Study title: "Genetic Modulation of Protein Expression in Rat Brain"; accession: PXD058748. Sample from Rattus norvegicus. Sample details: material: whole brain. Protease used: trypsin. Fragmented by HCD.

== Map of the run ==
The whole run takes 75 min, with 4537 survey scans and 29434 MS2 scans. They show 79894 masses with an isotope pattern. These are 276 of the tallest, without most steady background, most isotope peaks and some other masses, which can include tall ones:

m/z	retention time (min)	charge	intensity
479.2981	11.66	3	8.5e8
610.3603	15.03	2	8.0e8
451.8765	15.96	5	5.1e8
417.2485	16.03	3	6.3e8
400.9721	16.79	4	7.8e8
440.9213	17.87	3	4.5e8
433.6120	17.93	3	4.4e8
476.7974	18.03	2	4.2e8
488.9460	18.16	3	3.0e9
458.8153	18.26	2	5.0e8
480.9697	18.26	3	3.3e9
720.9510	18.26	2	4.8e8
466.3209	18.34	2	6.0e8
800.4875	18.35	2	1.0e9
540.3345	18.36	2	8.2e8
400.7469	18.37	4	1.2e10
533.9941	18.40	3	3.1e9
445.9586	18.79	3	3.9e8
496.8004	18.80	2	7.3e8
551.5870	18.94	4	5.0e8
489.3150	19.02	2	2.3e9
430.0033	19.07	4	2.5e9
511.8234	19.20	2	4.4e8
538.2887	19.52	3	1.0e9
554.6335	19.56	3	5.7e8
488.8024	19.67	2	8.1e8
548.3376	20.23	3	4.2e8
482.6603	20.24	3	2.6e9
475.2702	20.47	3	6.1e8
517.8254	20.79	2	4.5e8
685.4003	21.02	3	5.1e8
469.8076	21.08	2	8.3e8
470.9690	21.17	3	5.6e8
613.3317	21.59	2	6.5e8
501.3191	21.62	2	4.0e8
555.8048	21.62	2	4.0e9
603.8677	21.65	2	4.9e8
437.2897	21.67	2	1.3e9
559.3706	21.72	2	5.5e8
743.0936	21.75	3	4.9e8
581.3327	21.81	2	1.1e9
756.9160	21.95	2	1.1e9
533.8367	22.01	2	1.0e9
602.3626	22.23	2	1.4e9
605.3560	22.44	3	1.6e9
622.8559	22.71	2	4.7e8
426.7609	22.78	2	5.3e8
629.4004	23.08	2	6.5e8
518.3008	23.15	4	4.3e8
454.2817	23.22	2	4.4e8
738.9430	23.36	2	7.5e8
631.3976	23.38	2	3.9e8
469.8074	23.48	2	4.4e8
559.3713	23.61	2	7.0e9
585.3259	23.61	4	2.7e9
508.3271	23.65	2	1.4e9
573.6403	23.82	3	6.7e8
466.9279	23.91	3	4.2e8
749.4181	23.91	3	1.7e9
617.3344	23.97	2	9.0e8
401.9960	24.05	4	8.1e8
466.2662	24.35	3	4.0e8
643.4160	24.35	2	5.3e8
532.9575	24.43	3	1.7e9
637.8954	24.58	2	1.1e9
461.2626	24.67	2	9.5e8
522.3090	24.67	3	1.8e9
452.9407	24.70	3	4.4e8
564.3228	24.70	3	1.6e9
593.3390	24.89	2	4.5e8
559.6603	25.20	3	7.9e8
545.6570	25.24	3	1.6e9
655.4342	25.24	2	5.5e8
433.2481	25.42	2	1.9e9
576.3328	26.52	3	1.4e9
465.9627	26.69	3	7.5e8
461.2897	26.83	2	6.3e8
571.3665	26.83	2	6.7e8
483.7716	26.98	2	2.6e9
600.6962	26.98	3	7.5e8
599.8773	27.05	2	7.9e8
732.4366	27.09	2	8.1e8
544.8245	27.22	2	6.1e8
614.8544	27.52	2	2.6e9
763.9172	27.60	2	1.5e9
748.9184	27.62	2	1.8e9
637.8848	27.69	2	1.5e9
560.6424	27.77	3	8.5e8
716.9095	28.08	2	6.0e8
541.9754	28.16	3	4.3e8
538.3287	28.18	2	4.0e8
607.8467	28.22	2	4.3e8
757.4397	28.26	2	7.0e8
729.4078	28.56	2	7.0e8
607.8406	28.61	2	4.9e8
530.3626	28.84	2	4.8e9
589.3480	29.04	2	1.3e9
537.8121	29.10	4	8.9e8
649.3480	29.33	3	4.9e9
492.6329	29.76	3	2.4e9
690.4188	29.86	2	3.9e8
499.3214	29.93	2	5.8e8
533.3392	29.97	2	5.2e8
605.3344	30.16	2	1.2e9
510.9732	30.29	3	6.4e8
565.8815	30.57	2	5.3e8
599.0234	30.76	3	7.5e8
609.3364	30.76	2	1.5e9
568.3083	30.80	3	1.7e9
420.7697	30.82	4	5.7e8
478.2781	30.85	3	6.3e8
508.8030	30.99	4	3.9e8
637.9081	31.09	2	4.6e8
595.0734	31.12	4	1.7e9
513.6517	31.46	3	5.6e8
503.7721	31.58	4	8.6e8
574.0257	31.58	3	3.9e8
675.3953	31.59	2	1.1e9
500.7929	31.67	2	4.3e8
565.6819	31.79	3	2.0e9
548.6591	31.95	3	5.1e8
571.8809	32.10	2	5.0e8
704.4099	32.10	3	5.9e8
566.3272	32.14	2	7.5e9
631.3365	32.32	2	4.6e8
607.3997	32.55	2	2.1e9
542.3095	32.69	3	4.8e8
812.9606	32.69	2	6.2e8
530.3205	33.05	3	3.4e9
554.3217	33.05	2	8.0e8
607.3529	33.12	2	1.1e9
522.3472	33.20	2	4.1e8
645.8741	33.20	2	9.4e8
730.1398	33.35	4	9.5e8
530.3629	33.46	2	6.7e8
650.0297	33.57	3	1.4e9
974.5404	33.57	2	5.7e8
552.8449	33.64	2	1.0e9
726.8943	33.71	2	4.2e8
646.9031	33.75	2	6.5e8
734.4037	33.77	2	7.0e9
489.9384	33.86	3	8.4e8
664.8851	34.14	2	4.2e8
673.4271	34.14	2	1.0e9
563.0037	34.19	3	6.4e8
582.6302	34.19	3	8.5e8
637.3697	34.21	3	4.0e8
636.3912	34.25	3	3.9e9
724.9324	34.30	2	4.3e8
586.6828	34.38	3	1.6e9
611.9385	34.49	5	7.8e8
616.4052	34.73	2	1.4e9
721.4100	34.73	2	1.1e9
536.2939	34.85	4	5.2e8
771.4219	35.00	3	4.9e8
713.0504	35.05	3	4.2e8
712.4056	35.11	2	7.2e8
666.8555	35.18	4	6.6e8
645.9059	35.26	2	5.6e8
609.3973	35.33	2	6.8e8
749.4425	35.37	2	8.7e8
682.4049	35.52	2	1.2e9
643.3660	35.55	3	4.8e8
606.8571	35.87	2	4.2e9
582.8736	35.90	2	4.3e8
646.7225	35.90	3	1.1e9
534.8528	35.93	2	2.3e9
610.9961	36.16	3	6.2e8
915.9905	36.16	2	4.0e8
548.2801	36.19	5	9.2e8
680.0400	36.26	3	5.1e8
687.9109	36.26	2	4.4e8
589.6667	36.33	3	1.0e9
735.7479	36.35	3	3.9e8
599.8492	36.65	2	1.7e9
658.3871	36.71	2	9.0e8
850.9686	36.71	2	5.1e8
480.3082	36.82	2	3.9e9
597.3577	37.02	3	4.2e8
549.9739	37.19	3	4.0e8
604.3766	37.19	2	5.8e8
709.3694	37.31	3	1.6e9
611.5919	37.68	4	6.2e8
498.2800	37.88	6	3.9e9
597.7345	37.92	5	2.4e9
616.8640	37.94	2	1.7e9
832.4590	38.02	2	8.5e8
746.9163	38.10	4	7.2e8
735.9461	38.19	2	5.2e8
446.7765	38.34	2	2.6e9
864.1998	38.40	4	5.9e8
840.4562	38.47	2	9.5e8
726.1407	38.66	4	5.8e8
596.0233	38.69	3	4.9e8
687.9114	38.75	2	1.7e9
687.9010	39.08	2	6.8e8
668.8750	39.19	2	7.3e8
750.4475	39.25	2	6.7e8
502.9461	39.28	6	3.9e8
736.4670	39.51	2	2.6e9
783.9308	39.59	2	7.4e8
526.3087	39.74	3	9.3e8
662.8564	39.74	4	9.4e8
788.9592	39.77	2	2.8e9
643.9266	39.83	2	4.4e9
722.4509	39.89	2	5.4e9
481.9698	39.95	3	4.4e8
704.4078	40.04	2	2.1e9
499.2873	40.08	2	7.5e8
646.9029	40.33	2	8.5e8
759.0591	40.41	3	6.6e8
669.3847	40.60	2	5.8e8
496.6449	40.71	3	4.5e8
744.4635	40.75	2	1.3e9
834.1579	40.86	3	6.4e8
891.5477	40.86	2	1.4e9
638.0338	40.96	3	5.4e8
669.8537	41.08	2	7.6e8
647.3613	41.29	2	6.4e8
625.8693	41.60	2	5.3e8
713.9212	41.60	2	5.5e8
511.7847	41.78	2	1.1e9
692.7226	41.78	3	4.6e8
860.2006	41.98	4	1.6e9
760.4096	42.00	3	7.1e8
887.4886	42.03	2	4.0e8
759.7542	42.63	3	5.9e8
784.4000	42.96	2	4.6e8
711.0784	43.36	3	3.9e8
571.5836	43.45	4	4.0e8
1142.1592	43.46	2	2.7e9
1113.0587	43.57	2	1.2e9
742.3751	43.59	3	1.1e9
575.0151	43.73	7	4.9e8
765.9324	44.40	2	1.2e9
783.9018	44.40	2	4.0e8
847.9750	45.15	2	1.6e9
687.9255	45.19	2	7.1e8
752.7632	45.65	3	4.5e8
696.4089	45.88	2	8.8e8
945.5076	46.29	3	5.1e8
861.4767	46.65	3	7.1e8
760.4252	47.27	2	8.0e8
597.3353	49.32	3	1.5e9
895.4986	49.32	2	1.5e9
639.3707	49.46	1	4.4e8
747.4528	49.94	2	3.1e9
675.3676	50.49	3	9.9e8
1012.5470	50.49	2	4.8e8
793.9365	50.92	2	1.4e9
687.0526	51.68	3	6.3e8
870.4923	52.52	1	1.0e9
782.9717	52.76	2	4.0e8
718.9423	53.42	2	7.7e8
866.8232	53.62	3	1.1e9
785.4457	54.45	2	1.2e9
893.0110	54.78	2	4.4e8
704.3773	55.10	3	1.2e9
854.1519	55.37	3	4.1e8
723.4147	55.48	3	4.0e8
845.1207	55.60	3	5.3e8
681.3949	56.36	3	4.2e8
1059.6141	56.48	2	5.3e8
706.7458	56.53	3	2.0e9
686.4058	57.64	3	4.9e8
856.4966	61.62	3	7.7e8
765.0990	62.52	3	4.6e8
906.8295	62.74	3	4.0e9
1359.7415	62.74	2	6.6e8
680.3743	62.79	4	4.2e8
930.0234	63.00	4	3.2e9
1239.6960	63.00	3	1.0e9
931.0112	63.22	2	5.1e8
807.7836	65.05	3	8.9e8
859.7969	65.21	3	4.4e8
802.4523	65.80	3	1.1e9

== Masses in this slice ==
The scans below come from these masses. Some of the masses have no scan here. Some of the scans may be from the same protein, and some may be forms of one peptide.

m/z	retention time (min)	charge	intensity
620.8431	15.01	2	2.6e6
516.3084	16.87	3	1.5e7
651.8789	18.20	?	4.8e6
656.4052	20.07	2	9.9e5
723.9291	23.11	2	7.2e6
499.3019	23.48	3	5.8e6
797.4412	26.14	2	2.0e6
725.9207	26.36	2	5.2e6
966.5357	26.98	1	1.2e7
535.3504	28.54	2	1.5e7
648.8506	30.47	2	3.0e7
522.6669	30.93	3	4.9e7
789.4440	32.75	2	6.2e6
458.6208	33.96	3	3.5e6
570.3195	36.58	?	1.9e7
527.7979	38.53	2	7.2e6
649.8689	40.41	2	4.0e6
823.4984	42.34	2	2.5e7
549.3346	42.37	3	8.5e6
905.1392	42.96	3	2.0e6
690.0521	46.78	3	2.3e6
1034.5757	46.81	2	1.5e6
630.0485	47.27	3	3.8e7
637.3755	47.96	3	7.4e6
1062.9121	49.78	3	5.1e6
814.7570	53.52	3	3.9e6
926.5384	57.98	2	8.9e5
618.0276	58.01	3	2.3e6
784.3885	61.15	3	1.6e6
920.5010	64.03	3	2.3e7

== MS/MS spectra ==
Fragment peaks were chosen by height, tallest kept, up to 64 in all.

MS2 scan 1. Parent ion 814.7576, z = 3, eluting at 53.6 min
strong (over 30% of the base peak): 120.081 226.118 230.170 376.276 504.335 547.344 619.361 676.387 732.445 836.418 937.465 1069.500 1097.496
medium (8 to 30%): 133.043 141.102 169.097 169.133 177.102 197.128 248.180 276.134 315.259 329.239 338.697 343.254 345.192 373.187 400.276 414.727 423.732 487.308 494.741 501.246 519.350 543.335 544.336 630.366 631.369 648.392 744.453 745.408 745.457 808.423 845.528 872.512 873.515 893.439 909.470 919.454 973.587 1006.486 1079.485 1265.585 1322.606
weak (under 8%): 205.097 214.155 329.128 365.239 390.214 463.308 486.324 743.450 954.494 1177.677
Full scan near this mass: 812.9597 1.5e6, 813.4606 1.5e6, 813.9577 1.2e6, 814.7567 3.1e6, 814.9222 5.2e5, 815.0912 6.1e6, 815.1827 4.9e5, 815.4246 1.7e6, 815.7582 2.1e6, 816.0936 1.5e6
Peak annotations:
- 376.276: y1+ +K[+229.1629]
- 504.335: y2+ +Q
- 619.361: y3+ +D
- 732.445: y4+ +L
- 845.528: y5+ +L
- 973.587: y6+ +Q
- 1177.677: y8+ +GF
- 343.254: b1+ +[+229.1629]-I
- 400.276: b2+ +G
- 547.344: b3+ +F
- 676.387: b4+ +E
- 836.418: b5+ +C[+57.0215]
- 937.465: b6+ +T
- 1097.496: b7+ +C[+57.0215]
- 1265.585: b9+ +PA
- 1322.606: b10+ +G
- 486.324: y2-H2O+
- 487.308: y2-NH3+
- 919.454: b6-H2O+
- 1079.485: b7-H2O+
- 315.259: a1+
- 519.350: a3+
- 648.392: a4+
- 808.423: a5+
- 909.470: a6+
- 1069.500: a7+
- 141.102: int(PA-CO)
- 169.097: int(PA)
- 177.102: int(GF-CO)
- 205.097: int(GF)
- 226.118: int(PAG)
- 276.134: int(FQ)
- 329.128: int(C[+57.0215]PA)
- 373.187: int(PAGF)
- 501.246: int(PAGFQ)
- 120.081: imm(F)
- 133.043: imm(C(cam))
- 230.170: tag ion
Candidates:
1) [+229.1629]-IGFEC[+57.0215]TC[+57.0215]PAGFQLLDQK[+229.1629]: secure, 99%
From: Low-density lipoprotein receptor-related protein 8 (Lrp8, A6JYS8)

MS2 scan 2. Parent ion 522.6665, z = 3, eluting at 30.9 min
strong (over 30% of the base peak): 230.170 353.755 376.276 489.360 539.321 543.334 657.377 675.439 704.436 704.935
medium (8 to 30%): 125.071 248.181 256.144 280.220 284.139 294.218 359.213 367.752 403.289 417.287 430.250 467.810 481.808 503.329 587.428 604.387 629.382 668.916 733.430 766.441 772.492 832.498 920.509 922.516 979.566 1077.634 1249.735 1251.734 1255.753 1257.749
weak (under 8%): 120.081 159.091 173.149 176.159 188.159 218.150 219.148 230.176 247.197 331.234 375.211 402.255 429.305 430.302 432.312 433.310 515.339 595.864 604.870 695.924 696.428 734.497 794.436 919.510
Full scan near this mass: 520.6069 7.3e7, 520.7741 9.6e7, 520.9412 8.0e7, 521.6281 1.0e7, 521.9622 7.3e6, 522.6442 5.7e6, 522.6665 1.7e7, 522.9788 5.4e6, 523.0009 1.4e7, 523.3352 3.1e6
Peak annotations:
- 376.276: y1+ +K[+229.1629]
- 489.360: y2+ +L
- 604.387: y3+ +D
- 733.430: y4+ +E
- 832.498: y5+ +V
- 979.566: y6+ +F
- 587.428: b1+ +[+229.1629]-K[+229.1629]
- 294.218: b1++
- 734.497: b2+ +F
- 367.752: b2++
- 417.287: b3++ +V
- 481.808: b4++ +E
- 1077.634: b5+ +D
- 539.321: b5++
- 595.864: b6++ +L
- 120.081: imm(F)
- 230.170: tag ion
Candidates:
1) [+229.1629]-K[+229.1629]FVEDLK[+229.1629]: secure, 99%
From: IQ motif and SEC7 domain-containing protein 3 (Iqsec3, Q76M68) (or a close relative)

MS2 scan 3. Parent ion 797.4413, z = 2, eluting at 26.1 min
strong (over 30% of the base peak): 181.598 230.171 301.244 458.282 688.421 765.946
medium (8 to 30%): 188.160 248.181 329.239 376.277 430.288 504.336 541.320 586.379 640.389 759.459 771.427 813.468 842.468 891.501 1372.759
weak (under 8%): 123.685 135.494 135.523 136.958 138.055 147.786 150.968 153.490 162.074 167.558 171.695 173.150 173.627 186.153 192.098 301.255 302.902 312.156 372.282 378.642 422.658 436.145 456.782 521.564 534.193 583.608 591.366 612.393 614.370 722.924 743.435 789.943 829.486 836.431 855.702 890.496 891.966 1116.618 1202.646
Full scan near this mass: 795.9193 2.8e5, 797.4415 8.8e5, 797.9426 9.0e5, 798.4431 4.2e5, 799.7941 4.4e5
Peak annotations:
- 376.277: y1+ +K[+229.1629]
- 504.336: y2+ +Q
- 591.366: y3+ +S
- 688.421: y4+ +P
- 759.459: y5+ +A
- 890.496: y6+ +M
- 329.239: b1+ +[+229.1629]-V
- 458.282: b2+ +E
- 541.320: b3-CH4SO+
- 640.389: b4-CH4SO+
- 771.427: b5-CH4SO+
- 842.468: b6-CH4SO+
- 301.244: a1+
- 430.288: a2+
- 230.171: tag ion
- 891.501: y6+ M+1
Candidates:
1) [+229.1629]-VEM[+15.9949]VMAPSQK[+229.1629]: probable, 95%
From: Kinectin 1 (Ktn1, A0A8I6AVJ5)

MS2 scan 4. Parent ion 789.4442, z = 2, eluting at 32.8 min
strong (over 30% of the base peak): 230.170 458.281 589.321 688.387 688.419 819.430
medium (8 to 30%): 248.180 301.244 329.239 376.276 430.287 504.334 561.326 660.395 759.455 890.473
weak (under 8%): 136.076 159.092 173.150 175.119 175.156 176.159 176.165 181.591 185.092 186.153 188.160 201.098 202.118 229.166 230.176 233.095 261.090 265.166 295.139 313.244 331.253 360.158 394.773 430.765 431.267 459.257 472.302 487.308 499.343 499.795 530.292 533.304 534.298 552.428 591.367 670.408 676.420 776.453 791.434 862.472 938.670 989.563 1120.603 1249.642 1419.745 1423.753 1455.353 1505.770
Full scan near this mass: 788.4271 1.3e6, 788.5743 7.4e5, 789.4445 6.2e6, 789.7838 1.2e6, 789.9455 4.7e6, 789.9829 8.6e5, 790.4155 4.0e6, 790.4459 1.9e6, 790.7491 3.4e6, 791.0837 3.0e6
Compared with scan 3, the neutral mass is about 15.99 Da lighter. Recurring here: that scan's b1+, b2+, y1+, y2+, y3+, y4+ and y5+.
Peak annotations:
- 376.276: y1+ +K[+229.1629]
- 504.334: y2+ +Q
- 591.367: y3+ +S
- 688.419: y4+ +P
- 759.455: y5+ +A
- 989.563: y7+ +VM
- 1120.603: y8+ +M
- 1249.642: y9+ +E
- 329.239: b1+ +[+229.1629]-V
- 458.281: b2+ +E
- 589.321: b3+ +M
- 688.387: b4+ +V
- 819.430: b5+ +M
- 890.473: b6+ +A
- 487.308: y2-NH3+
- 670.408: y4-H2O+
- 301.244: a1+
- 430.287: a2+
- 561.326: a3+
- 660.395: a4+
- 791.434: a5+
- 862.472: a6+
- 185.092: int(PS)
- 233.095: int(EM-CO)
- 261.090: int(EM)
- 360.158: int(EMV)
- 230.170: tag ion
Candidates:
1) [+229.1629]-VEMVMAPSQK[+229.1629]: secure, 99%
From: Kinectin 1 (Ktn1, A0A8I6AVJ5)

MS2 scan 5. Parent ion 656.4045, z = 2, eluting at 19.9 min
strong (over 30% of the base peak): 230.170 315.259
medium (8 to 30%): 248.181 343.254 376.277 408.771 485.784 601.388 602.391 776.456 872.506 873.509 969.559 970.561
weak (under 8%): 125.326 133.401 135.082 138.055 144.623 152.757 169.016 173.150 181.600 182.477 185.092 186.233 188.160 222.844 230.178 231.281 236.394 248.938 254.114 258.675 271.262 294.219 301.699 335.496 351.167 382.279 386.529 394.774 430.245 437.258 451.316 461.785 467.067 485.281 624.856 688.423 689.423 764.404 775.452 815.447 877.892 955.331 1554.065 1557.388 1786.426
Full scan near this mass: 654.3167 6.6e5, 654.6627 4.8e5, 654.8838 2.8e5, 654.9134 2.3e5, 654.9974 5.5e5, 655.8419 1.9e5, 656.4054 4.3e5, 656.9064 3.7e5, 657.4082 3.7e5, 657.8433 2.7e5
Peak annotations:
- 376.277: y1+ +K[+229.1629]
- 601.388: y3+ +PQ
- 688.423: y4+ +S
- 775.452: y5+ +S
- 872.506: y6+ +P
- 969.559: y7+ +P
- 485.281: y7++
- 343.254: b1+ +[+229.1629]-L
- 315.259: a1+
- 230.170: tag ion
Candidates:
1) [+229.1629]-LPPSSPQK[+229.1629]: probable, 90%
From: SRC kinase signaling inhibitor 1 (Srcin1, A0ABK0LBK2)

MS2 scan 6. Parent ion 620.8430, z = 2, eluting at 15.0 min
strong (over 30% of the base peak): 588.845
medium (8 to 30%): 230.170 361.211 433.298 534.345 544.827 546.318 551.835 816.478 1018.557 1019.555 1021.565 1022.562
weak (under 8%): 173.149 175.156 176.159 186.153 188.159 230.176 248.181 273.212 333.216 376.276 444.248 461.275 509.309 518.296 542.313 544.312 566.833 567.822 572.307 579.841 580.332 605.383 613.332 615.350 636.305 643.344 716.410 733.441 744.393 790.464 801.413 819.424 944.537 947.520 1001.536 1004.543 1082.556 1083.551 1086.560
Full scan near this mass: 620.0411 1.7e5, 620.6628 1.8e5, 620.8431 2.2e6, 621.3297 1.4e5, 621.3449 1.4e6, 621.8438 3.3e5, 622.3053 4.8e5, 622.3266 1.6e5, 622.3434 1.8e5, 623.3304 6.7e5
Peak annotations:
- 376.276: y1+ +K[+229.1629]
- 433.298: y2+ +G
- 534.345: y3+ +T
- 605.383: y4+ +A
- 733.441: y5+ +Q
- 361.211: b1+ +[+229.1629]-M
- 636.305: b3+ +M[+15.9949]Q
- 716.410: y5-NH3+
- 816.478: y6-CH4SO+
- 444.248: b2-CH4SO+
- 572.307: b3-CH4SO+
- 643.344: b4-CH4SO+
- 744.393: b5-CH4SO+
- 801.413: b6-CH4SO+
- 333.216: a1+
- 588.845: parent-CH4SO++
- 230.170: tag ion
Candidates:
1) [+229.1629]-MM[+15.9949]QATGK[+229.1629]: probable, 95%
2) [+229.1629]-M[+15.9949]MQATGK[+229.1629]: outside chance, 5%
Positional isomers that this scan does not fully resolve.
From: Islet cell autoantigen 1 (Ica1, Q63054)

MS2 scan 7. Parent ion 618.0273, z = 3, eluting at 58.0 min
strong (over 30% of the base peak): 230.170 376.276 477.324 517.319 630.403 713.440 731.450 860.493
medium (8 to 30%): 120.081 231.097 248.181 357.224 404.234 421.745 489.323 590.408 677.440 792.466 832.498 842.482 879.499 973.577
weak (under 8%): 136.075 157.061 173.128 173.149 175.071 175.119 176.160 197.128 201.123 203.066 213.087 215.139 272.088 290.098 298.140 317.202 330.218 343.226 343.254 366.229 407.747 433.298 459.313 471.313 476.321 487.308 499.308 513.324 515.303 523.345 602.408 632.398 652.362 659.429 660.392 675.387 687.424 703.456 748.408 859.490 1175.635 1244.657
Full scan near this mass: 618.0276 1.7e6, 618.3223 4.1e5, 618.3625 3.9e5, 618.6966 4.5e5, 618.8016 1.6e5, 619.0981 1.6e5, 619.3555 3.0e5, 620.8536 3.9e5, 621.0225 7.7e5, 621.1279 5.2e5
Peak annotations:
- 376.276: y1+ +K[+229.1629]
- 477.324: y2+ +T
- 590.408: y3+ +L
- 677.440: y4+ +S
- 792.466: y5+ +D
- 879.499: y6+ +S
- 317.202: b1+ +[+229.1629]-S
- 404.234: b2+ +S
- 517.319: b3+ +L
- 630.403: b4+ +L
- 731.450: b5+ +T
- 860.493: b6+ +E
- 973.577: b7+ +L
- 1175.635: b9+ +SD
- 459.313: y2-H2O+
- 659.429: y4-H2O+
- 330.218: y4-H2O++
- 499.308: b3-H2O+
- 713.440: b5-H2O+
- 842.482: b6-H2O+
- 1244.657: b10-H2O+
- 489.323: a3+
- 602.408: a4+
- 703.456: a5+
- 832.498: a6+
- 173.128: int(SL-CO)
- 175.071: int(SD-CO)
- 197.128: int(LT-H2O)
- 201.123: int(SL)
- 203.066: int(SD)
- 213.087: int(TE-H2O)
- 215.139: int(LT)
- 231.097: int(TE)
- 272.088: int(SDS-H2O)
- 290.098: int(SDS)
- 230.170: tag ion
Candidates:
1) [+229.1629]-SSLLTELSDSLTK[+229.1629]: secure, 99%
From: Protein UXT (Uxt, Q63ZY7)

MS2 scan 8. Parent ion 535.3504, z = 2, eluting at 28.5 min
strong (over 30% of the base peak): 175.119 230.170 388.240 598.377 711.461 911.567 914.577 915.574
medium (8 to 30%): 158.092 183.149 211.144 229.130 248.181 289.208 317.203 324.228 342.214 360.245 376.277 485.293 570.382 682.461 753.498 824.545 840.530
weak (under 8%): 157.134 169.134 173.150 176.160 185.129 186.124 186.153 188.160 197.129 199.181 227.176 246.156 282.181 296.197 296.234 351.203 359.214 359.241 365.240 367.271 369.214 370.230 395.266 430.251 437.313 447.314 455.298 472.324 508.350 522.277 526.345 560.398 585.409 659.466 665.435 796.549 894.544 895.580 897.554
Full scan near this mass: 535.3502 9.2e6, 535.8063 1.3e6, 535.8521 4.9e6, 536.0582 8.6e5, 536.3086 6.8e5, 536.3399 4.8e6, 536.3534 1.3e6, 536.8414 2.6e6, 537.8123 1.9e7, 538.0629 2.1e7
Peak annotations:
- 175.119: y1+ +R
- 246.156: y2+ +A
- 359.241: y3+ +L
- 472.324: y4+ +I
- 585.409: y5+ +L
- 682.461: y6+ +P
- 753.498: y7+ +A
- 317.203: b1+ +[+229.1629]-S
- 388.240: b2+ +A
- 485.293: b3+ +P
- 598.377: b4+ +L
- 711.461: b5+ +I
- 824.545: b6+ +L
- 895.580: b7+ +A
- 158.092: y1-NH3+
- 229.130: y2-NH3+
- 342.214: y3-NH3+
- 455.298: y4-NH3+
- 665.435: y6-NH3+
- 370.230: b2-H2O+
- 289.208: a1+
- 360.245: a2+
- 570.382: a4+
- 796.549: a6+
- 526.345: parent-H2O++
- 157.134: int(LA-CO)
- 183.149: int(PL-CO)
- 185.129: int(LA)
- 199.181: int(LI-CO)
- 211.144: int(PL)
- 227.176: int(LI)
- 282.181: int(APL)
- 324.228: int(PLI)
- 395.266: int(APLI)
- 437.313: int(PLIL)
- 508.350: int(PLILA)
- 230.170: tag ion
Candidates:
1) [+229.1629]-SAPLILAR: secure, 99%
From: E3 ubiquitin-protein ligase UBR4 (Ubr4, Q2TL32)

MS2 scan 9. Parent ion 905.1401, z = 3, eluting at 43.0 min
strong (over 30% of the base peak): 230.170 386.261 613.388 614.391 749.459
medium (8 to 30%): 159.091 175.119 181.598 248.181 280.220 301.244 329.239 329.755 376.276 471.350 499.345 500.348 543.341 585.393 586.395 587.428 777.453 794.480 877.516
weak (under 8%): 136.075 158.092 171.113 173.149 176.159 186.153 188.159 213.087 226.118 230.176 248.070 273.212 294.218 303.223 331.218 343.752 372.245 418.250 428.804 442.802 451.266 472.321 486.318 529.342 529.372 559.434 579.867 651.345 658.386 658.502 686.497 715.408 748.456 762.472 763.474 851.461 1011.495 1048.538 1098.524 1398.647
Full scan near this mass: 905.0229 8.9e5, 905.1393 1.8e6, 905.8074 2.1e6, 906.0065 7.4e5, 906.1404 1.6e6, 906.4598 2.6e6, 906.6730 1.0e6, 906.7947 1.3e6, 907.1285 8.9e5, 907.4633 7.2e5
Peak annotations:
- 175.119: y1+ +R
- 451.266: y3+ +YI
- 651.345: y5+ +AE
- 851.461: y7+ +SL
- 1011.495: y8+ +C[+57.0215]
- 1098.524: y9+ +S
- 1398.647: y12+ +GGW
- 587.428: b1+ +[+229.1629]-K[+229.1629]
- 294.218: b1++
- 686.497: b2+ +V
- 343.752: b2++
- 442.802: b4++ +PT
- 486.318: b5++ +S
- 543.341: b6++ +N
- 658.386: b8++ +TE
- 715.408: b10++ +GG
- 158.092: y1-NH3+
- 559.434: a1+
- 658.502: a2+
- 136.075: imm(Y)
- 159.091: imm(W)
- 230.170: tag ion
Candidates:
1) [+229.1629]-K[+229.1629]VPTSNTEGGWSC[+57.0215]SLAEYIR: secure, 99%
From: E3 ubiquitin-protein ligase UBR4 (Ubr4, Q2TL32)

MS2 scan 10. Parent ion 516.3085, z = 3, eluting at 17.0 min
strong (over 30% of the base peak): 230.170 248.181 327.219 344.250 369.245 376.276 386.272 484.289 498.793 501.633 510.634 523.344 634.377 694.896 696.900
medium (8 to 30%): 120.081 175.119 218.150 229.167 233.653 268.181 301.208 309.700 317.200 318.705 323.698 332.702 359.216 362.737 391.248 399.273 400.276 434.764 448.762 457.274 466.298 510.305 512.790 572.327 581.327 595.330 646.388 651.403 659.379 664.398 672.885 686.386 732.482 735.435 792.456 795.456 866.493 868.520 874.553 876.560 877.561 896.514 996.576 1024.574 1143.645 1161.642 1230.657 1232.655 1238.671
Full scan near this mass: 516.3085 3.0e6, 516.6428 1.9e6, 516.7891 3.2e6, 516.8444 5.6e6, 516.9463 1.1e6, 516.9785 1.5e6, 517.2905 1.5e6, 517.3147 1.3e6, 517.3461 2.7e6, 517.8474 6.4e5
Peak annotations:
- 376.276: y1+ +K[+229.1629]
- 523.344: y2+ +F
- 651.403: y3+ +Q
- 795.456: y5+ +GS
- 866.493: y6+ +A
- 1161.642: y9+ +PPT
- 581.327: y9++
- 386.272: b1+ +[+229.1629]-R
- 896.514: b7+
- 448.762: b7++
- 1024.574: b8+ +Q
- 512.790: b8++
- 634.377: y3-NH3+
- 1143.645: y9-H2O+
- 572.327: y9-H2O++
- 466.298: b2-NH3+
- 233.653: b2-NH3++
- 664.398: b4-NH3+
- 332.702: b4-NH3++
- 735.435: b5-NH3+
- 792.456: b6-NH3+
- 868.520: a7+
- 996.576: a8+
- 510.305: parent-H2O+++
- 510.634: parent-NH3+++
- 120.081: imm(F)
- 230.170: tag ion
Candidates:
1) [+229.1629]-RPPTAGSQFK[+229.1629]: secure, 99%
From: Unconventional myosin-Ib (Myo1b, Q05096)

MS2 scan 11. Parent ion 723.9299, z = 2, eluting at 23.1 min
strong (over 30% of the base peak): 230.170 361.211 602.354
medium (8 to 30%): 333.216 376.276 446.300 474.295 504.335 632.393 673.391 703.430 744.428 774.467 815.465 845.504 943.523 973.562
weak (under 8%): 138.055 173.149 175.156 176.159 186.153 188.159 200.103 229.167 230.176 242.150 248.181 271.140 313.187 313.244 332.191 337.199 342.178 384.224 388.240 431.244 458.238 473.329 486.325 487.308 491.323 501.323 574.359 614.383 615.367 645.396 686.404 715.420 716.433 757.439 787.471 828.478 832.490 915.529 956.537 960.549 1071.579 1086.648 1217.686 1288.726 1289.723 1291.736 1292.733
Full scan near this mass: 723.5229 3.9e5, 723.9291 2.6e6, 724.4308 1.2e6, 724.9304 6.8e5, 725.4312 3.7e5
Peak annotations:
- 376.276: y1+ +K[+229.1629]
- 504.335: y2+ +Q
- 632.393: y3+ +Q
- 703.430: y4+ +A
- 774.467: y5+ +A
- 845.504: y6+ +A
- 973.562: y7+ +Q
- 1086.648: y8+ +I
- 361.211: b1+ +[+229.1629]-M
- 474.295: b2+ +I
- 602.354: b3+ +Q
- 673.391: b4+ +A
- 744.428: b5+ +A
- 815.465: b6+ +A
- 943.523: b7+ +Q
- 1071.579: b8+ +Q
- 486.325: y2-H2O+
- 487.308: y2-NH3+
- 614.383: y3-H2O+
- 615.367: y3-NH3+
- 686.404: y4-NH3+
- 757.439: y5-NH3+
- 828.478: y6-NH3+
- 956.537: y7-NH3+
- 333.216: a1+
- 446.300: a2+
- 574.359: a3+
- 645.396: a4+
- 716.433: a5+
- 787.471: a6+
- 915.529: a7+
- 715.420: parent-NH3++
- 200.103: int(QA)
- 242.150: int(IQ)
- 271.140: int(QAA)
- 313.187: int(IQA)
- 342.178: int(QAAA)
- 384.224: int(IQAA)
- 230.170: tag ion
Candidates:
1) [+229.1629]-MIQAAAQQK[+229.1629]: secure, 99%
From: Sedoheptulokinase (Shpk, A6HGI8)

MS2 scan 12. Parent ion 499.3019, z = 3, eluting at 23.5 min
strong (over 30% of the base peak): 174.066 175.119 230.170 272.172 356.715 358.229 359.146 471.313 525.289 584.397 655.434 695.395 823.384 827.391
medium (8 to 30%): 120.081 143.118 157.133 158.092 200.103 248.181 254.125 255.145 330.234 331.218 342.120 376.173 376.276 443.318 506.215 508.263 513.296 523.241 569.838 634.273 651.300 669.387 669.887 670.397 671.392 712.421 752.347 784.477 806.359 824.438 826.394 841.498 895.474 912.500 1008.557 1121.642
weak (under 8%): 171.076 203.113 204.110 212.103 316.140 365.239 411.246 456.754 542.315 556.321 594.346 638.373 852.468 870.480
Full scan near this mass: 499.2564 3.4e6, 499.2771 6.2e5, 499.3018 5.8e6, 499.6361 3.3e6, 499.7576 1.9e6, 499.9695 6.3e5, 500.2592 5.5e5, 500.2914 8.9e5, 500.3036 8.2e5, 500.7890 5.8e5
Peak annotations:
- 175.119: y1+ +R
- 272.172: y2+ +P
- 542.315: y4+ +NR
- 712.421: y6+ +GI
- 356.715: y6++
- 912.500: y8+ +AE
- 456.754: y8++
- 513.296: y9++ +L
- 569.838: y10++ +L
- 358.229: b1+ +[+229.1629]-Q
- 471.313: b2+ +L
- 584.397: b3+ +L
- 655.434: b4+ +A
- 784.477: b5+ +E
- 841.498: b6+ +G
- 158.092: y1-NH3+
- 255.145: y2-NH3+
- 411.246: y3-NH3+
- 525.289: y4-NH3+
- 638.373: y5-NH3+
- 695.395: y6-NH3+
- 824.438: y7-NH3+
- 895.474: y8-NH3+
- 1008.557: y9-NH3+
- 1121.642: y10-NH3+
- 330.234: a1+
- 443.318: a2+
- 230.170: tag ion
Candidates:
1) [+229.1629]-QLLAEGINRPR: secure, 99%
From: DNA topoisomerase (Top3b, D4A9Z2)

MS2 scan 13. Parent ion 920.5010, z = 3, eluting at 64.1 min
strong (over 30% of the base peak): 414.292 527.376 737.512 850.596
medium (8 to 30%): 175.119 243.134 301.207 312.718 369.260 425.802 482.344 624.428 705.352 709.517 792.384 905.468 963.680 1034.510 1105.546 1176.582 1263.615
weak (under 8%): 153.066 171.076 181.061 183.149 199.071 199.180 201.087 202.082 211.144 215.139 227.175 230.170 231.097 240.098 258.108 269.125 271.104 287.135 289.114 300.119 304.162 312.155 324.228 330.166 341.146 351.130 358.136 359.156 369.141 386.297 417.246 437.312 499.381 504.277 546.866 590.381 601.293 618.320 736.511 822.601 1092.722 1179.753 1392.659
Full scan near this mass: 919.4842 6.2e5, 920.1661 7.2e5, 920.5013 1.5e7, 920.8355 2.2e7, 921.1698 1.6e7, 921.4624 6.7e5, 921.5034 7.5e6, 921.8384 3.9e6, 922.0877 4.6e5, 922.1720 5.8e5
Peak annotations:
- 175.119: y1+ +R
- 304.162: y2+ +E
- 417.246: y3+ +L
- 504.277: y4+ +S
- 618.320: y5+ +N
- 705.352: y6+ +S
- 792.384: y7+ +S
- 905.468: y8+ +I
- 1034.510: y9+ +E
- 1105.546: y10+ +A
- 1176.582: y11+ +A
- 1263.615: y12+ +S
- 1392.659: y13+ +E
- 301.207: b1+ +[+229.1629]-A
- 414.292: b2+ +L
- 527.376: b3+ +L
- 624.428: b4+ +P
- 737.512: b5+ +L
- 850.596: b6+ +L
- 963.680: b7+ +L
- 1092.722: b8+ +E
- 1179.753: b9+ +S
- 287.135: y2-NH3+
- 601.293: y5-NH3+
- 386.297: a2+
- 499.381: a3+
- 709.517: a5+
- 822.601: a6+
- 183.149: int(LP-CO)
- 199.180: int(LL-CO)
- 201.087: int(AE)
- 202.082: int(SN)
- 211.144: int(LP)
- 215.139: int(LE-CO)
- 227.175: int(LL)
- 231.097: int(TE)
- 243.134: int(LE)
- 271.104: int(SSN-H2O)
- 289.114: int(SSN)
- 312.155: int(LES-H2O)
- 324.228: int(LLP)
- 330.166: int(LES)
- 359.156: int(ESAA)
- 437.312: int(LLPL)
- 230.170: tag ion
Candidates:
1) [+229.1629]-ALLPLLLESSTESAAEISSNSLER: secure, 99%
From: E3 ubiquitin-protein ligase UBR4 (Ubr4, Q2TL32)

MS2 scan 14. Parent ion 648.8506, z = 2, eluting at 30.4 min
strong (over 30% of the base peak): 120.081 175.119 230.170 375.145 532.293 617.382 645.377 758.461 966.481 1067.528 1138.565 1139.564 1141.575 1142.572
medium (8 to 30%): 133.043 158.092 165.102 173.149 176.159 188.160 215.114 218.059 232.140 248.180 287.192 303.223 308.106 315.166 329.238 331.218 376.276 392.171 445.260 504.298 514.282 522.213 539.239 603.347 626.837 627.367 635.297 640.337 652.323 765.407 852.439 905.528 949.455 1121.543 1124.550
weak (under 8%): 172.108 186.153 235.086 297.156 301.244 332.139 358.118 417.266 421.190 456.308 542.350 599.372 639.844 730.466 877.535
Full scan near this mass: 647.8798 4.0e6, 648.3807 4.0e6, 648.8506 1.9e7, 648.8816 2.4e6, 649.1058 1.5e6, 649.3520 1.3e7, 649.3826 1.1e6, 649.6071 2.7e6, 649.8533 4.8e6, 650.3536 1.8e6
Peak annotations:
- 175.119: y1+ +R
- 232.140: y2+ +G
- 392.171: y3+ +C[+57.0215]
- 539.239: y4+ +F
- 652.323: y5+ +L
- 765.407: y6+ +I
- 852.439: y7+ +S
- 966.481: y8+ +N
- 331.218: b1+ +[+229.1629]-T
- 445.260: b2+ +N
- 532.293: b3+ +S
- 645.377: b4+ +I
- 758.461: b5+ +L
- 905.528: b6+ +F
- 158.092: y1-NH3+
- 215.114: y2-NH3+
- 375.145: y3-NH3+
- 522.213: y4-NH3+
- 635.297: y5-NH3+
- 949.455: y8-NH3+
- 514.282: b3-H2O+
- 627.367: b4-H2O+
- 303.223: a1+
- 417.266: a2+
- 504.298: a3+
- 617.382: a4+
- 730.466: a5+
- 877.535: a6+
- 639.844: parent-H2O++
- 640.337: parent-NH3++
- 218.059: int(C[+57.0215]G)
- 297.156: int(NSI-H2O)
- 308.106: int(FC[+57.0215])
- 315.166: int(NSI)
- 421.190: int(LFC[+57.0215])
- 120.081: imm(F)
- 133.043: imm(C(cam))
- 230.170: tag ion
Candidates:
1) [+229.1629]-TNSILFC[+57.0215]GR: secure, 99%
From: Serpin family B member 9 (Serpinb9, A0A8I6A0T8)

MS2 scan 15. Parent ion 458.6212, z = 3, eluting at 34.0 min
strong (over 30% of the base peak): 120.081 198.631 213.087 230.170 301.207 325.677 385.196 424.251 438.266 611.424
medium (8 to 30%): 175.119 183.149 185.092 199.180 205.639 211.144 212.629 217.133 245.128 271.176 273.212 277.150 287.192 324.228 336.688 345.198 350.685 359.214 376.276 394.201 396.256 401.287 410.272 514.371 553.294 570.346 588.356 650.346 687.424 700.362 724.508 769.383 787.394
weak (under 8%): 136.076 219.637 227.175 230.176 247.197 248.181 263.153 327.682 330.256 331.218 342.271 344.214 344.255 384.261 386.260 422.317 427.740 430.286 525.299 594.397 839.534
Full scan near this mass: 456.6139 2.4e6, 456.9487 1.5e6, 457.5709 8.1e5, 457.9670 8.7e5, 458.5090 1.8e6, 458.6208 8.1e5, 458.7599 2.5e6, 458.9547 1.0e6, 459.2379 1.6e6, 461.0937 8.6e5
Peak annotations:
- 175.119: y1+ +R
- 401.287: y3+ +LI
- 514.371: y4+ +I
- 611.424: y5+ +P
- 724.508: y6+ +L
- 839.534: y7+ +D
- 301.207: b1+ +[+229.1629]-A
- 438.266: b2+ +H
- 219.637: b2++
- 650.346: b4+ +PD
- 325.677: b4++
- 271.176: y2-NH3+
- 384.261: y3-NH3+
- 594.397: y5-NH3+
- 273.212: a1+
- 410.272: a2+
- 687.424: parent++
- 324.228: int(LPI)
- 230.170: tag ion
Candidates:
1) [+229.1629]-AHPDLPILIR: secure, 99%
From: NADH dehydrogenase [ubiquinone] 1 alpha subcomplex subunit 2 (Ndufa2, D3ZS58)

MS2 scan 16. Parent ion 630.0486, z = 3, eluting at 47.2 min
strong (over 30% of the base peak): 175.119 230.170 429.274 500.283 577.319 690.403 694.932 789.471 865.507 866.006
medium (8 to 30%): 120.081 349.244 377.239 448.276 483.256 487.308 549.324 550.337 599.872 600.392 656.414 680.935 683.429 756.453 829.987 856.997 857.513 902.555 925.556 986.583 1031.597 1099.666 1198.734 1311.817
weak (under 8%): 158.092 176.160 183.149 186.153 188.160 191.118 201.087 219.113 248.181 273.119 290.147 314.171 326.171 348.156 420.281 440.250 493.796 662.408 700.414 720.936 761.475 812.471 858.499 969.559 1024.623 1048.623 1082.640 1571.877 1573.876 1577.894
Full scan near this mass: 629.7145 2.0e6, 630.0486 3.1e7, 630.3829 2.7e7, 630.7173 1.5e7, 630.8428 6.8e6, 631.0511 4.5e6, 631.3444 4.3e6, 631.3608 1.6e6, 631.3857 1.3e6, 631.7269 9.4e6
Peak annotations:
- 175.119: y1+ +R
- 290.147: y2+ +D
- 500.283: y4+ +PL
- 429.274: y5++ +K[+229.1629]
- 986.583: y6+ +E
- 493.796: y6++
- 1099.666: y7+ +L
- 550.337: y7++
- 1198.734: y8+ +V
- 599.872: y8++
- 1311.817: y9+ +L
- 656.414: y9++
- 720.936: y10++ +E
- 756.453: y11++ +A
- 377.239: b1+ +[+229.1629]-F
- 448.276: b2+ +A
- 577.319: b3+ +E
- 690.403: b4+ +L
- 789.471: b5+ +V
- 902.555: b6+ +L
- 1031.597: b7+ +E
- 694.932: b8++ +K[+229.1629]
- 857.513: b11++ +PLD
- 158.092: y1-NH3+
- 273.119: y2-NH3+
- 483.256: y4-NH3+
- 969.559: y6-NH3+
- 1082.640: y7-NH3+
- 349.244: a1+
- 420.281: a2+
- 549.324: a3+
- 662.408: a4+
- 761.475: a5+
- 201.087: int(AE)
- 314.171: int(AEL)
- 326.171: int(PLD)
- 487.308: int(EK[+229.1629])
- 600.392: int(LEK[+229.1629])
- 683.429: int(K[+229.1629]PLD)
- 120.081: imm(F)
- 230.170: tag ion
Candidates:
1) [+229.1629]-FAELVLEK[+229.1629]PLDR: secure, 99%
From: Protocadherin 10 (Pcdh10, D3ZRX7)

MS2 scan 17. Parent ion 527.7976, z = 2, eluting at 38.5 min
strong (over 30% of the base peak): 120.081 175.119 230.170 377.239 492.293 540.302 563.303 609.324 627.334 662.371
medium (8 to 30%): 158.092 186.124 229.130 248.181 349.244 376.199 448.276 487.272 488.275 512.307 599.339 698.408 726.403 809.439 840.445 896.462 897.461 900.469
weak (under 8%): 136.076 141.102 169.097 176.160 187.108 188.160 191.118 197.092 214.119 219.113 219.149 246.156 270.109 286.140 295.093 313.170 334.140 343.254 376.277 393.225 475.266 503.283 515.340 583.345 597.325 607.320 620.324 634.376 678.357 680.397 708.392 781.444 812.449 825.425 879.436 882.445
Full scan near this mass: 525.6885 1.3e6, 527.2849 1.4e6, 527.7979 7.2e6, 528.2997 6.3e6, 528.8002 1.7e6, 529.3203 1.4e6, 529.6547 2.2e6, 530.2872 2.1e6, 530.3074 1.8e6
Peak annotations:
- 175.119: y1+ +R
- 246.156: y2+ +A
- 393.225: y3+ +F
- 492.293: y4+ +V
- 607.320: y5+ +D
- 678.357: y6+ +A
- 377.239: b1+ +[+229.1629]-F
- 448.276: b2+ +A
- 563.303: b3+ +D
- 662.371: b4+ +V
- 809.439: b5+ +F
- 158.092: y1-NH3+
- 229.130: y2-NH3+
- 376.199: y3-NH3+
- 475.266: y4-NH3+
- 349.244: a1+
- 634.376: a4+
- 781.444: a5+
- 191.118: int(FA-CO)
- 219.113: int(FA)
- 286.140: int(ADV)
- 120.081: imm(F)
- 230.170: tag ion
Candidates:
1) [+229.1629]-FADVFAR: secure, 99%
From: Alpha-methylacyl-CoA racemase (Amacr, P70473)

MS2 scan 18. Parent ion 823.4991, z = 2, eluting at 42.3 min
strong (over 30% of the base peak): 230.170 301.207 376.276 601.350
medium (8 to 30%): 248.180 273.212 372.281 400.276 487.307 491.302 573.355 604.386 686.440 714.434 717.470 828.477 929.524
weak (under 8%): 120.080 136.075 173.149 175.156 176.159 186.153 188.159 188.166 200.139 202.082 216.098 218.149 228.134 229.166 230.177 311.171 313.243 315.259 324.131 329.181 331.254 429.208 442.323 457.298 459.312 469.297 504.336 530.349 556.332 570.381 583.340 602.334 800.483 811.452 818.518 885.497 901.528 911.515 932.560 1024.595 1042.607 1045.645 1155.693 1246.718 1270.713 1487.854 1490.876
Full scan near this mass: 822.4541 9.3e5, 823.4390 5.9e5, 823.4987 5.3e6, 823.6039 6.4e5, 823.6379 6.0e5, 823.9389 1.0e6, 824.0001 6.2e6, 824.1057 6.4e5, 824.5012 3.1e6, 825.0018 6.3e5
Peak annotations:
- 376.276: y1+ +K[+229.1629]
- 491.302: y2+ +D
- 604.386: y3+ +L
- 717.470: y4+ +L
- 818.518: y5+ +T
- 932.560: y6+ +N
- 1045.645: y7+ +I
- 1246.718: y9+ +SN
- 301.207: b1+ +[+229.1629]-A
- 400.276: b2+ +V
- 487.307: b3+ +S
- 601.350: b4+ +N
- 714.434: b5+ +I
- 828.477: b6+ +N
- 929.524: b7+ +T
- 1042.607: b8+ +L
- 1155.693: b9+ +L
- 1270.713: b10+ +D
- 469.297: b3-H2O+
- 583.340: b4-H2O+
- 811.452: b6-NH3+
- 911.515: b7-H2O+
- 1024.595: b8-H2O+
- 273.212: a1+
- 372.281: a2+
- 459.312: a3+
- 573.355: a4+
- 686.440: a5+
- 800.483: a6+
- 901.528: a7+
- 200.139: int(NI-CO)
- 202.082: int(SN)
- 216.098: int(NT)
- 228.134: int(NI)
- 311.171: int(INT-H2O)
- 329.181: int(INT)
- 429.208: int(SNIN)
- 230.170: tag ion
Candidates:
1) [+229.1629]-AVSNINTLLDK[+229.1629]: secure, 99%
From: E3 ubiquitin-protein ligase UBR4 (Ubr4, Q2TL32)

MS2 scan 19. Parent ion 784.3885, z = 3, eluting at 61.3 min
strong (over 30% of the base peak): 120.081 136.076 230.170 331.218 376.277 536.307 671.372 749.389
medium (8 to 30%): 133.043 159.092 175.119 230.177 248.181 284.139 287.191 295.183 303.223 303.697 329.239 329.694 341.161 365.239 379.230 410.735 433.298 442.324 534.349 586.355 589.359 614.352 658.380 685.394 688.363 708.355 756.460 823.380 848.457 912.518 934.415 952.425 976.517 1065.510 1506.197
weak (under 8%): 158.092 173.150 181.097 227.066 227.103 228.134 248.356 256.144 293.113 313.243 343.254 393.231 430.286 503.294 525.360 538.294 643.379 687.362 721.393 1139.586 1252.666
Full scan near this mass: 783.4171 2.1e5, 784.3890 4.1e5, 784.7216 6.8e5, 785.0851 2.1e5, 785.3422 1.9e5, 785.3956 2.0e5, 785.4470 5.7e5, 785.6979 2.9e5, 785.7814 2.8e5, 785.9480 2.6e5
Peak annotations:
- 376.277: y1+ +K[+229.1629]
- 536.307: y2+ +C[+57.0215]
- 708.355: y4+ +GD
- 823.380: y5+ +D
- 952.425: y6+ +E
- 1065.510: y7+ +L
- 329.239: b1+ +[+229.1629]-V
- 442.324: b2+ +L
- 589.359: b3+ +M[+15.9949]
- 749.389: b4+ +C[+57.0215]
- 848.457: b5+ +V
- 976.517: b6+ +Q
- 1139.586: b7+ +Y
- 934.415: y6-H2O+
- 525.360: b3-CH4SO+
- 685.394: b4-CH4SO+
- 912.518: b6-CH4SO+
- 721.393: a4+
- 120.081: imm(F)
- 133.043: imm(C(cam))
- 136.076: imm(Y)
- 230.170: tag ion
Candidates:
1) [+229.1629]-VLM[+15.9949]C[+57.0215]VQYFLEDGDC[+57.0215]K[+229.1629]: secure, 99%
From: Protein kinase C delta type (Prkcd, P09215)

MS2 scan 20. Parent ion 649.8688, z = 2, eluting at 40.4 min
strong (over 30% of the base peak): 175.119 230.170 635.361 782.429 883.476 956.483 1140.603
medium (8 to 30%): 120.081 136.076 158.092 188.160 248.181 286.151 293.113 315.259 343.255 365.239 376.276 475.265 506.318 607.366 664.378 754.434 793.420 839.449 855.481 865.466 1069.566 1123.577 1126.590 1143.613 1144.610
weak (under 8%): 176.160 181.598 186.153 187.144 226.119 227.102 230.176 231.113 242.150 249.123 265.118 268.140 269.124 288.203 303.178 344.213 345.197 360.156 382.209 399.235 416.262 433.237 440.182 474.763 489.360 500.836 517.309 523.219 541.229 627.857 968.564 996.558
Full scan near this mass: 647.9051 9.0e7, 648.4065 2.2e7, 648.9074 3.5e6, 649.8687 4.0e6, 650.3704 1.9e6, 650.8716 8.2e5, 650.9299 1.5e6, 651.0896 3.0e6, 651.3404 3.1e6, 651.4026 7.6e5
Peak annotations:
- 175.119: y1+ +R
- 303.178: y2+ +Q
- 416.262: y3+ +L
- 517.309: y4+ +T
- 664.378: y5+ +F
- 793.420: y6+ +E
- 956.483: y7+ +Y
- 343.255: b1+ +[+229.1629]-I
- 506.318: b2+ +Y
- 635.361: b3+ +E
- 782.429: b4+ +F
- 883.476: b5+ +T
- 996.558: b6+ +L
- 158.092: y1-NH3+
- 286.151: y2-NH3+
- 399.235: y3-NH3+
- 865.466: b5-H2O+
- 315.259: a1+
- 607.366: a3+
- 754.434: a4+
- 855.481: a5+
- 968.564: a6+
- 231.113: int(FT-H2O)
- 242.150: int(LQ)
- 249.123: int(FT)
- 265.118: int(YE-CO)
- 293.113: int(YE)
- 440.182: int(YEF)
- 541.229: int(YEFT)
- 120.081: imm(F)
- 136.076: imm(Y)
- 230.170: tag ion
Candidates:
1) [+229.1629]-IYEFTLQR: secure, 99%
From: Unconventional myosin-Ib (Myo1b, Q05096)

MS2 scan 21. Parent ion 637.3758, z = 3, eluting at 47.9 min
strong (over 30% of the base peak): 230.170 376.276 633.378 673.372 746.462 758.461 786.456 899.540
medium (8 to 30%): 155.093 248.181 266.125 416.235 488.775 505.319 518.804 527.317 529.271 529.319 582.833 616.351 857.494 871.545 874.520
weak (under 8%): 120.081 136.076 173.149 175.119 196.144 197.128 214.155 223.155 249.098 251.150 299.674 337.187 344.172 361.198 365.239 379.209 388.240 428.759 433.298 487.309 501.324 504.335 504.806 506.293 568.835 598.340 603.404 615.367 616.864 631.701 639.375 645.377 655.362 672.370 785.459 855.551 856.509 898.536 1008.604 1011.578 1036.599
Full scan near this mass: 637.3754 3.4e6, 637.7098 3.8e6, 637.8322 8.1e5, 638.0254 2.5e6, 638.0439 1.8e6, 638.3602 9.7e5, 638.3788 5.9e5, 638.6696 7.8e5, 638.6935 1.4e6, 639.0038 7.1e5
Peak annotations:
- 376.276: y1+ +K[+229.1629]
- 505.319: y2+ +E
- 633.378: y3+ +Q
- 746.462: y4+ +L
- 874.520: y5+ +Q
- 1011.578: y6+ +H
- 506.293: y6++
- 416.235: b2+ +[+229.1629]-GE
- 529.319: b3+ +L
- 616.351: b4+ +S
- 673.372: b5+ +G
- 786.456: b6+ +L
- 899.540: b7+ +L
- 1036.599: b8+ +H
- 518.804: b8++
- 582.833: b9++ +Q
- 639.375: b10++ +L
- 487.309: y2-H2O+
- 615.367: y3-H2O+
- 856.509: y5-H2O+
- 857.494: y5-NH3+
- 428.759: y5-H2O++
- 598.340: b4-H2O+
- 655.362: b5-H2O+
- 388.240: a2+
- 501.324: a3+
- 645.377: a5+
- 758.461: a6+
- 871.545: a7+
- 1008.604: a8+
- 631.701: parent-NH3+++
- 223.155: int(LH-CO)
- 251.150: int(LH)
- 266.125: int(HQ)
- 379.209: int(LHQ)
- 230.170: tag ion
Candidates:
1) [+229.1629]-GELSGLLHQLQEK[+229.1629]: secure, 99%
From: Kinectin 1 (Ktn1, A0A8I6AVJ5)

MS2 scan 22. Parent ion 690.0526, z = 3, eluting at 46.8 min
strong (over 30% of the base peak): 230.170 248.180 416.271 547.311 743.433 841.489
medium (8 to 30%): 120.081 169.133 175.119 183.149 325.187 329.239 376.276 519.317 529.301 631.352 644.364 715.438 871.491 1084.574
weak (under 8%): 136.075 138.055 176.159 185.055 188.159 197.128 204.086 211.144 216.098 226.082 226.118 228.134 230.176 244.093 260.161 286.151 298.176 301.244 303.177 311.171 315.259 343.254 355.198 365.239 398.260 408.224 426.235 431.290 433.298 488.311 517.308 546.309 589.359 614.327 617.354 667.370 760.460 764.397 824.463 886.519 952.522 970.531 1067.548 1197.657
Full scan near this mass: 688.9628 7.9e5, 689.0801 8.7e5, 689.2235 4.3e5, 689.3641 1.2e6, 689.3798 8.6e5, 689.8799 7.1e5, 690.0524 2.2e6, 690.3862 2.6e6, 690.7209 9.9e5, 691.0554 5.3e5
Peak annotations:
- 175.119: y1+ +R
- 303.177: y2+ +Q
- 517.308: y4+ +TL
- 631.352: y5+ +N
- 841.489: y7+ +PL
- 970.531: y8+ +E
- 1084.574: y9+ +N
- 1197.657: y10+ +L
- 329.239: b1+ +[+229.1629]-V
- 416.271: b2+ +S
- 547.311: b3+ +M
- 644.364: b4+ +P
- 743.433: b5+ +V
- 871.491: b6+ +Q
- 286.151: y2-NH3+
- 614.327: y5-NH3+
- 824.463: y7-NH3+
- 952.522: y8-H2O+
- 1067.548: y9-NH3+
- 398.260: b2-H2O+
- 529.301: b3-H2O+
- 301.244: a1+
- 519.317: a3+
- 715.438: a5+
- 169.133: int(PV-CO)
- 183.149: int(PL-CO)
- 197.128: int(PV)
- 211.144: int(PL)
- 216.098: int(NT)
- 226.082: int(NE-H2O)
- 228.134: int(VQ)
- 244.093: int(NE)
- 325.187: int(PVQ)
- 426.235: int(PLNT)
- 230.170: tag ion
Candidates:
1) [+229.1629]-VSMPVQLNEPLNTLQR: secure, 99%
From: Oxysterol-binding protein (Osbpl7, A0ABK0L2K0)

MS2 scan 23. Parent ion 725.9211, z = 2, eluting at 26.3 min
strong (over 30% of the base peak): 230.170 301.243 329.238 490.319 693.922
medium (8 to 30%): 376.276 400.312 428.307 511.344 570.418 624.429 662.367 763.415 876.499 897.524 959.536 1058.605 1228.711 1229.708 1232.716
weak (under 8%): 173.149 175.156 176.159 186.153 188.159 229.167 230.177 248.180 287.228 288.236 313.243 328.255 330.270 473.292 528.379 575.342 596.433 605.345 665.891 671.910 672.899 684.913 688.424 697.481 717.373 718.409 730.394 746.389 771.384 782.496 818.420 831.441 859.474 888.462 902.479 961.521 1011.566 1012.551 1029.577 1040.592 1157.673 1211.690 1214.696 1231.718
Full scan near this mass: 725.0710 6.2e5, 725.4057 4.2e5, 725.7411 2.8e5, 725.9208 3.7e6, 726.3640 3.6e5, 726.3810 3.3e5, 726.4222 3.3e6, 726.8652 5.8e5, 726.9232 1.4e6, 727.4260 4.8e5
Peak annotations:
- 376.276: y1+ +K[+229.1629]
- 490.319: y2+ +N
- 605.345: y3+ +D
- 662.367: y4+ +G
- 763.415: y5+ +T
- 876.499: y6+ +I
- 329.238: b1+ +[+229.1629]-V
- 428.307: b2+ +V
- 575.342: b3+ +M[+15.9949]
- 688.424: b4+ +I
- 961.521: b7+ +TGD
- 473.292: y2-NH3+
- 746.389: y5-NH3+
- 859.474: y6-NH3+
- 959.536: y7-CH4SO+
- 1058.605: y8-CH4SO+
- 511.344: b3-CH4SO+
- 624.429: b4-CH4SO+
- 782.496: b6-CH4SO+
- 897.524: b7-CH4SO+
- 1011.566: b8-CH4SO+
- 301.243: a1+
- 400.312: a2+
- 693.922: parent-CH4SO++
- 230.170: tag ion
Candidates:
1) [+229.1629]-VVM[+15.9949]ITGDNK[+229.1629]: secure, 99%
From: Sarcoplasmic/endoplasmic reticulum calcium ATPase 3 (Atp2a3, P18596)

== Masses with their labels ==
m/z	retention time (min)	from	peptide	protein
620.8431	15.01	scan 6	[+229.1629]-MM[+15.9949]QATGK[+229.1629] (site uncertain)	Ica1
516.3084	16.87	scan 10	[+229.1629]-RPPTAGSQFK[+229.1629]	Myo1b
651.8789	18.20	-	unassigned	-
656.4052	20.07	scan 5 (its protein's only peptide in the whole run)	[+229.1629]-LPPSSPQK[+229.1629]	Srcin1 (rests on one peptide)
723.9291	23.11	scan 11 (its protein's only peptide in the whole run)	[+229.1629]-MIQAAAQQK[+229.1629]	Shpk (rests on one peptide)
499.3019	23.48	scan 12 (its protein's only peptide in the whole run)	[+229.1629]-QLLAEGINRPR	Top3b (rests on one peptide)
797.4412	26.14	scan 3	[+229.1629]-VEM[+15.9949]VMAPSQK[+229.1629]	Ktn1
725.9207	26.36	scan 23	[+229.1629]-VVM[+15.9949]ITGDNK[+229.1629]	Atp2a3
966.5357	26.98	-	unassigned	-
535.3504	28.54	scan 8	[+229.1629]-SAPLILAR	Ubr4
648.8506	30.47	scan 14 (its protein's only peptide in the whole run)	[+229.1629]-TNSILFC[+57.0215]GR	Serpinb9 (rests on one peptide)
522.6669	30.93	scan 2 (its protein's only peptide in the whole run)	[+229.1629]-K[+229.1629]FVEDLK[+229.1629]	Iqsec3 (or a close relative) (rests on one peptide)
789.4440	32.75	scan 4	[+229.1629]-VEMVMAPSQK[+229.1629]	Ktn1
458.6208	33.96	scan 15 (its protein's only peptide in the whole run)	[+229.1629]-AHPDLPILIR	Ndufa2 (rests on one peptide)
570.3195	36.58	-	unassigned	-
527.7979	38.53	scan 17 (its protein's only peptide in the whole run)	[+229.1629]-FADVFAR	Amacr (rests on one peptide)
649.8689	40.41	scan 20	[+229.1629]-IYEFTLQR	Myo1b
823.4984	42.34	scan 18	[+229.1629]-AVSNINTLLDK[+229.1629]	Ubr4
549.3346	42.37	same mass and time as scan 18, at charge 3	[+229.1629]-AVSNINTLLDK[+229.1629]	Ubr4
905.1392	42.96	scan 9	[+229.1629]-K[+229.1629]VPTSNTEGGWSC[+57.0215]SLAEYIR	Ubr4
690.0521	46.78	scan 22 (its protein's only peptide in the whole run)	[+229.1629]-VSMPVQLNEPLNTLQR	Osbpl7 (rests on one peptide)
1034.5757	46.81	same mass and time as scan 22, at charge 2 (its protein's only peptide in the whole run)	[+229.1629]-VSMPVQLNEPLNTLQR	Osbpl7 (rests on one peptide)
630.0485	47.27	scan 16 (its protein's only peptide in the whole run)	[+229.1629]-FAELVLEK[+229.1629]PLDR	Pcdh10 (rests on one peptide)
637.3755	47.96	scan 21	[+229.1629]-GELSGLLHQLQEK[+229.1629]	Ktn1
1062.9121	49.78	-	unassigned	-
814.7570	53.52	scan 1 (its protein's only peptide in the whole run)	[+229.1629]-IGFEC[+57.0215]TC[+57.0215]PAGFQLLDQK[+229.1629]	Lrp8 (rests on one peptide)
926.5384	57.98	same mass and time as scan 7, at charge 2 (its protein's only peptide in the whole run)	[+229.1629]-SSLLTELSDSLTK[+229.1629]	Uxt (rests on one peptide)
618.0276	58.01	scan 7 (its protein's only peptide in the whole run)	[+229.1629]-SSLLTELSDSLTK[+229.1629]	Uxt (rests on one peptide)
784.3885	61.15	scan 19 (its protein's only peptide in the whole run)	[+229.1629]-VLM[+15.9949]C[+57.0215]VQYFLEDGDC[+57.0215]K[+229.1629]	Prkcd (rests on one peptide)
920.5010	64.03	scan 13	[+229.1629]-ALLPLLLESSTESAAEISSNSLER	Ubr4

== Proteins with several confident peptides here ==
- Scans 3, 4 and 21: 2 peptides of Kinectin 1 (Ktn1, A0A8I6AVJ5). These scans cover residues 181-190 and 327-339 of its 1302 residues.
- Scans 8, 9, 13 and 18: 4 peptides of E3 ubiquitin-protein ligase UBR4 (Ubr4, Q2TL32). These scans cover residues 850-857, 1314-1337, 3746-3756 and 5120-5139 of its 5194 residues.
- Scans 10 and 20: 2 peptides of Unconventional myosin-Ib (Myo1b, Q05096). These scans cover residues 566-575 and 869-876 of its 1136 residues.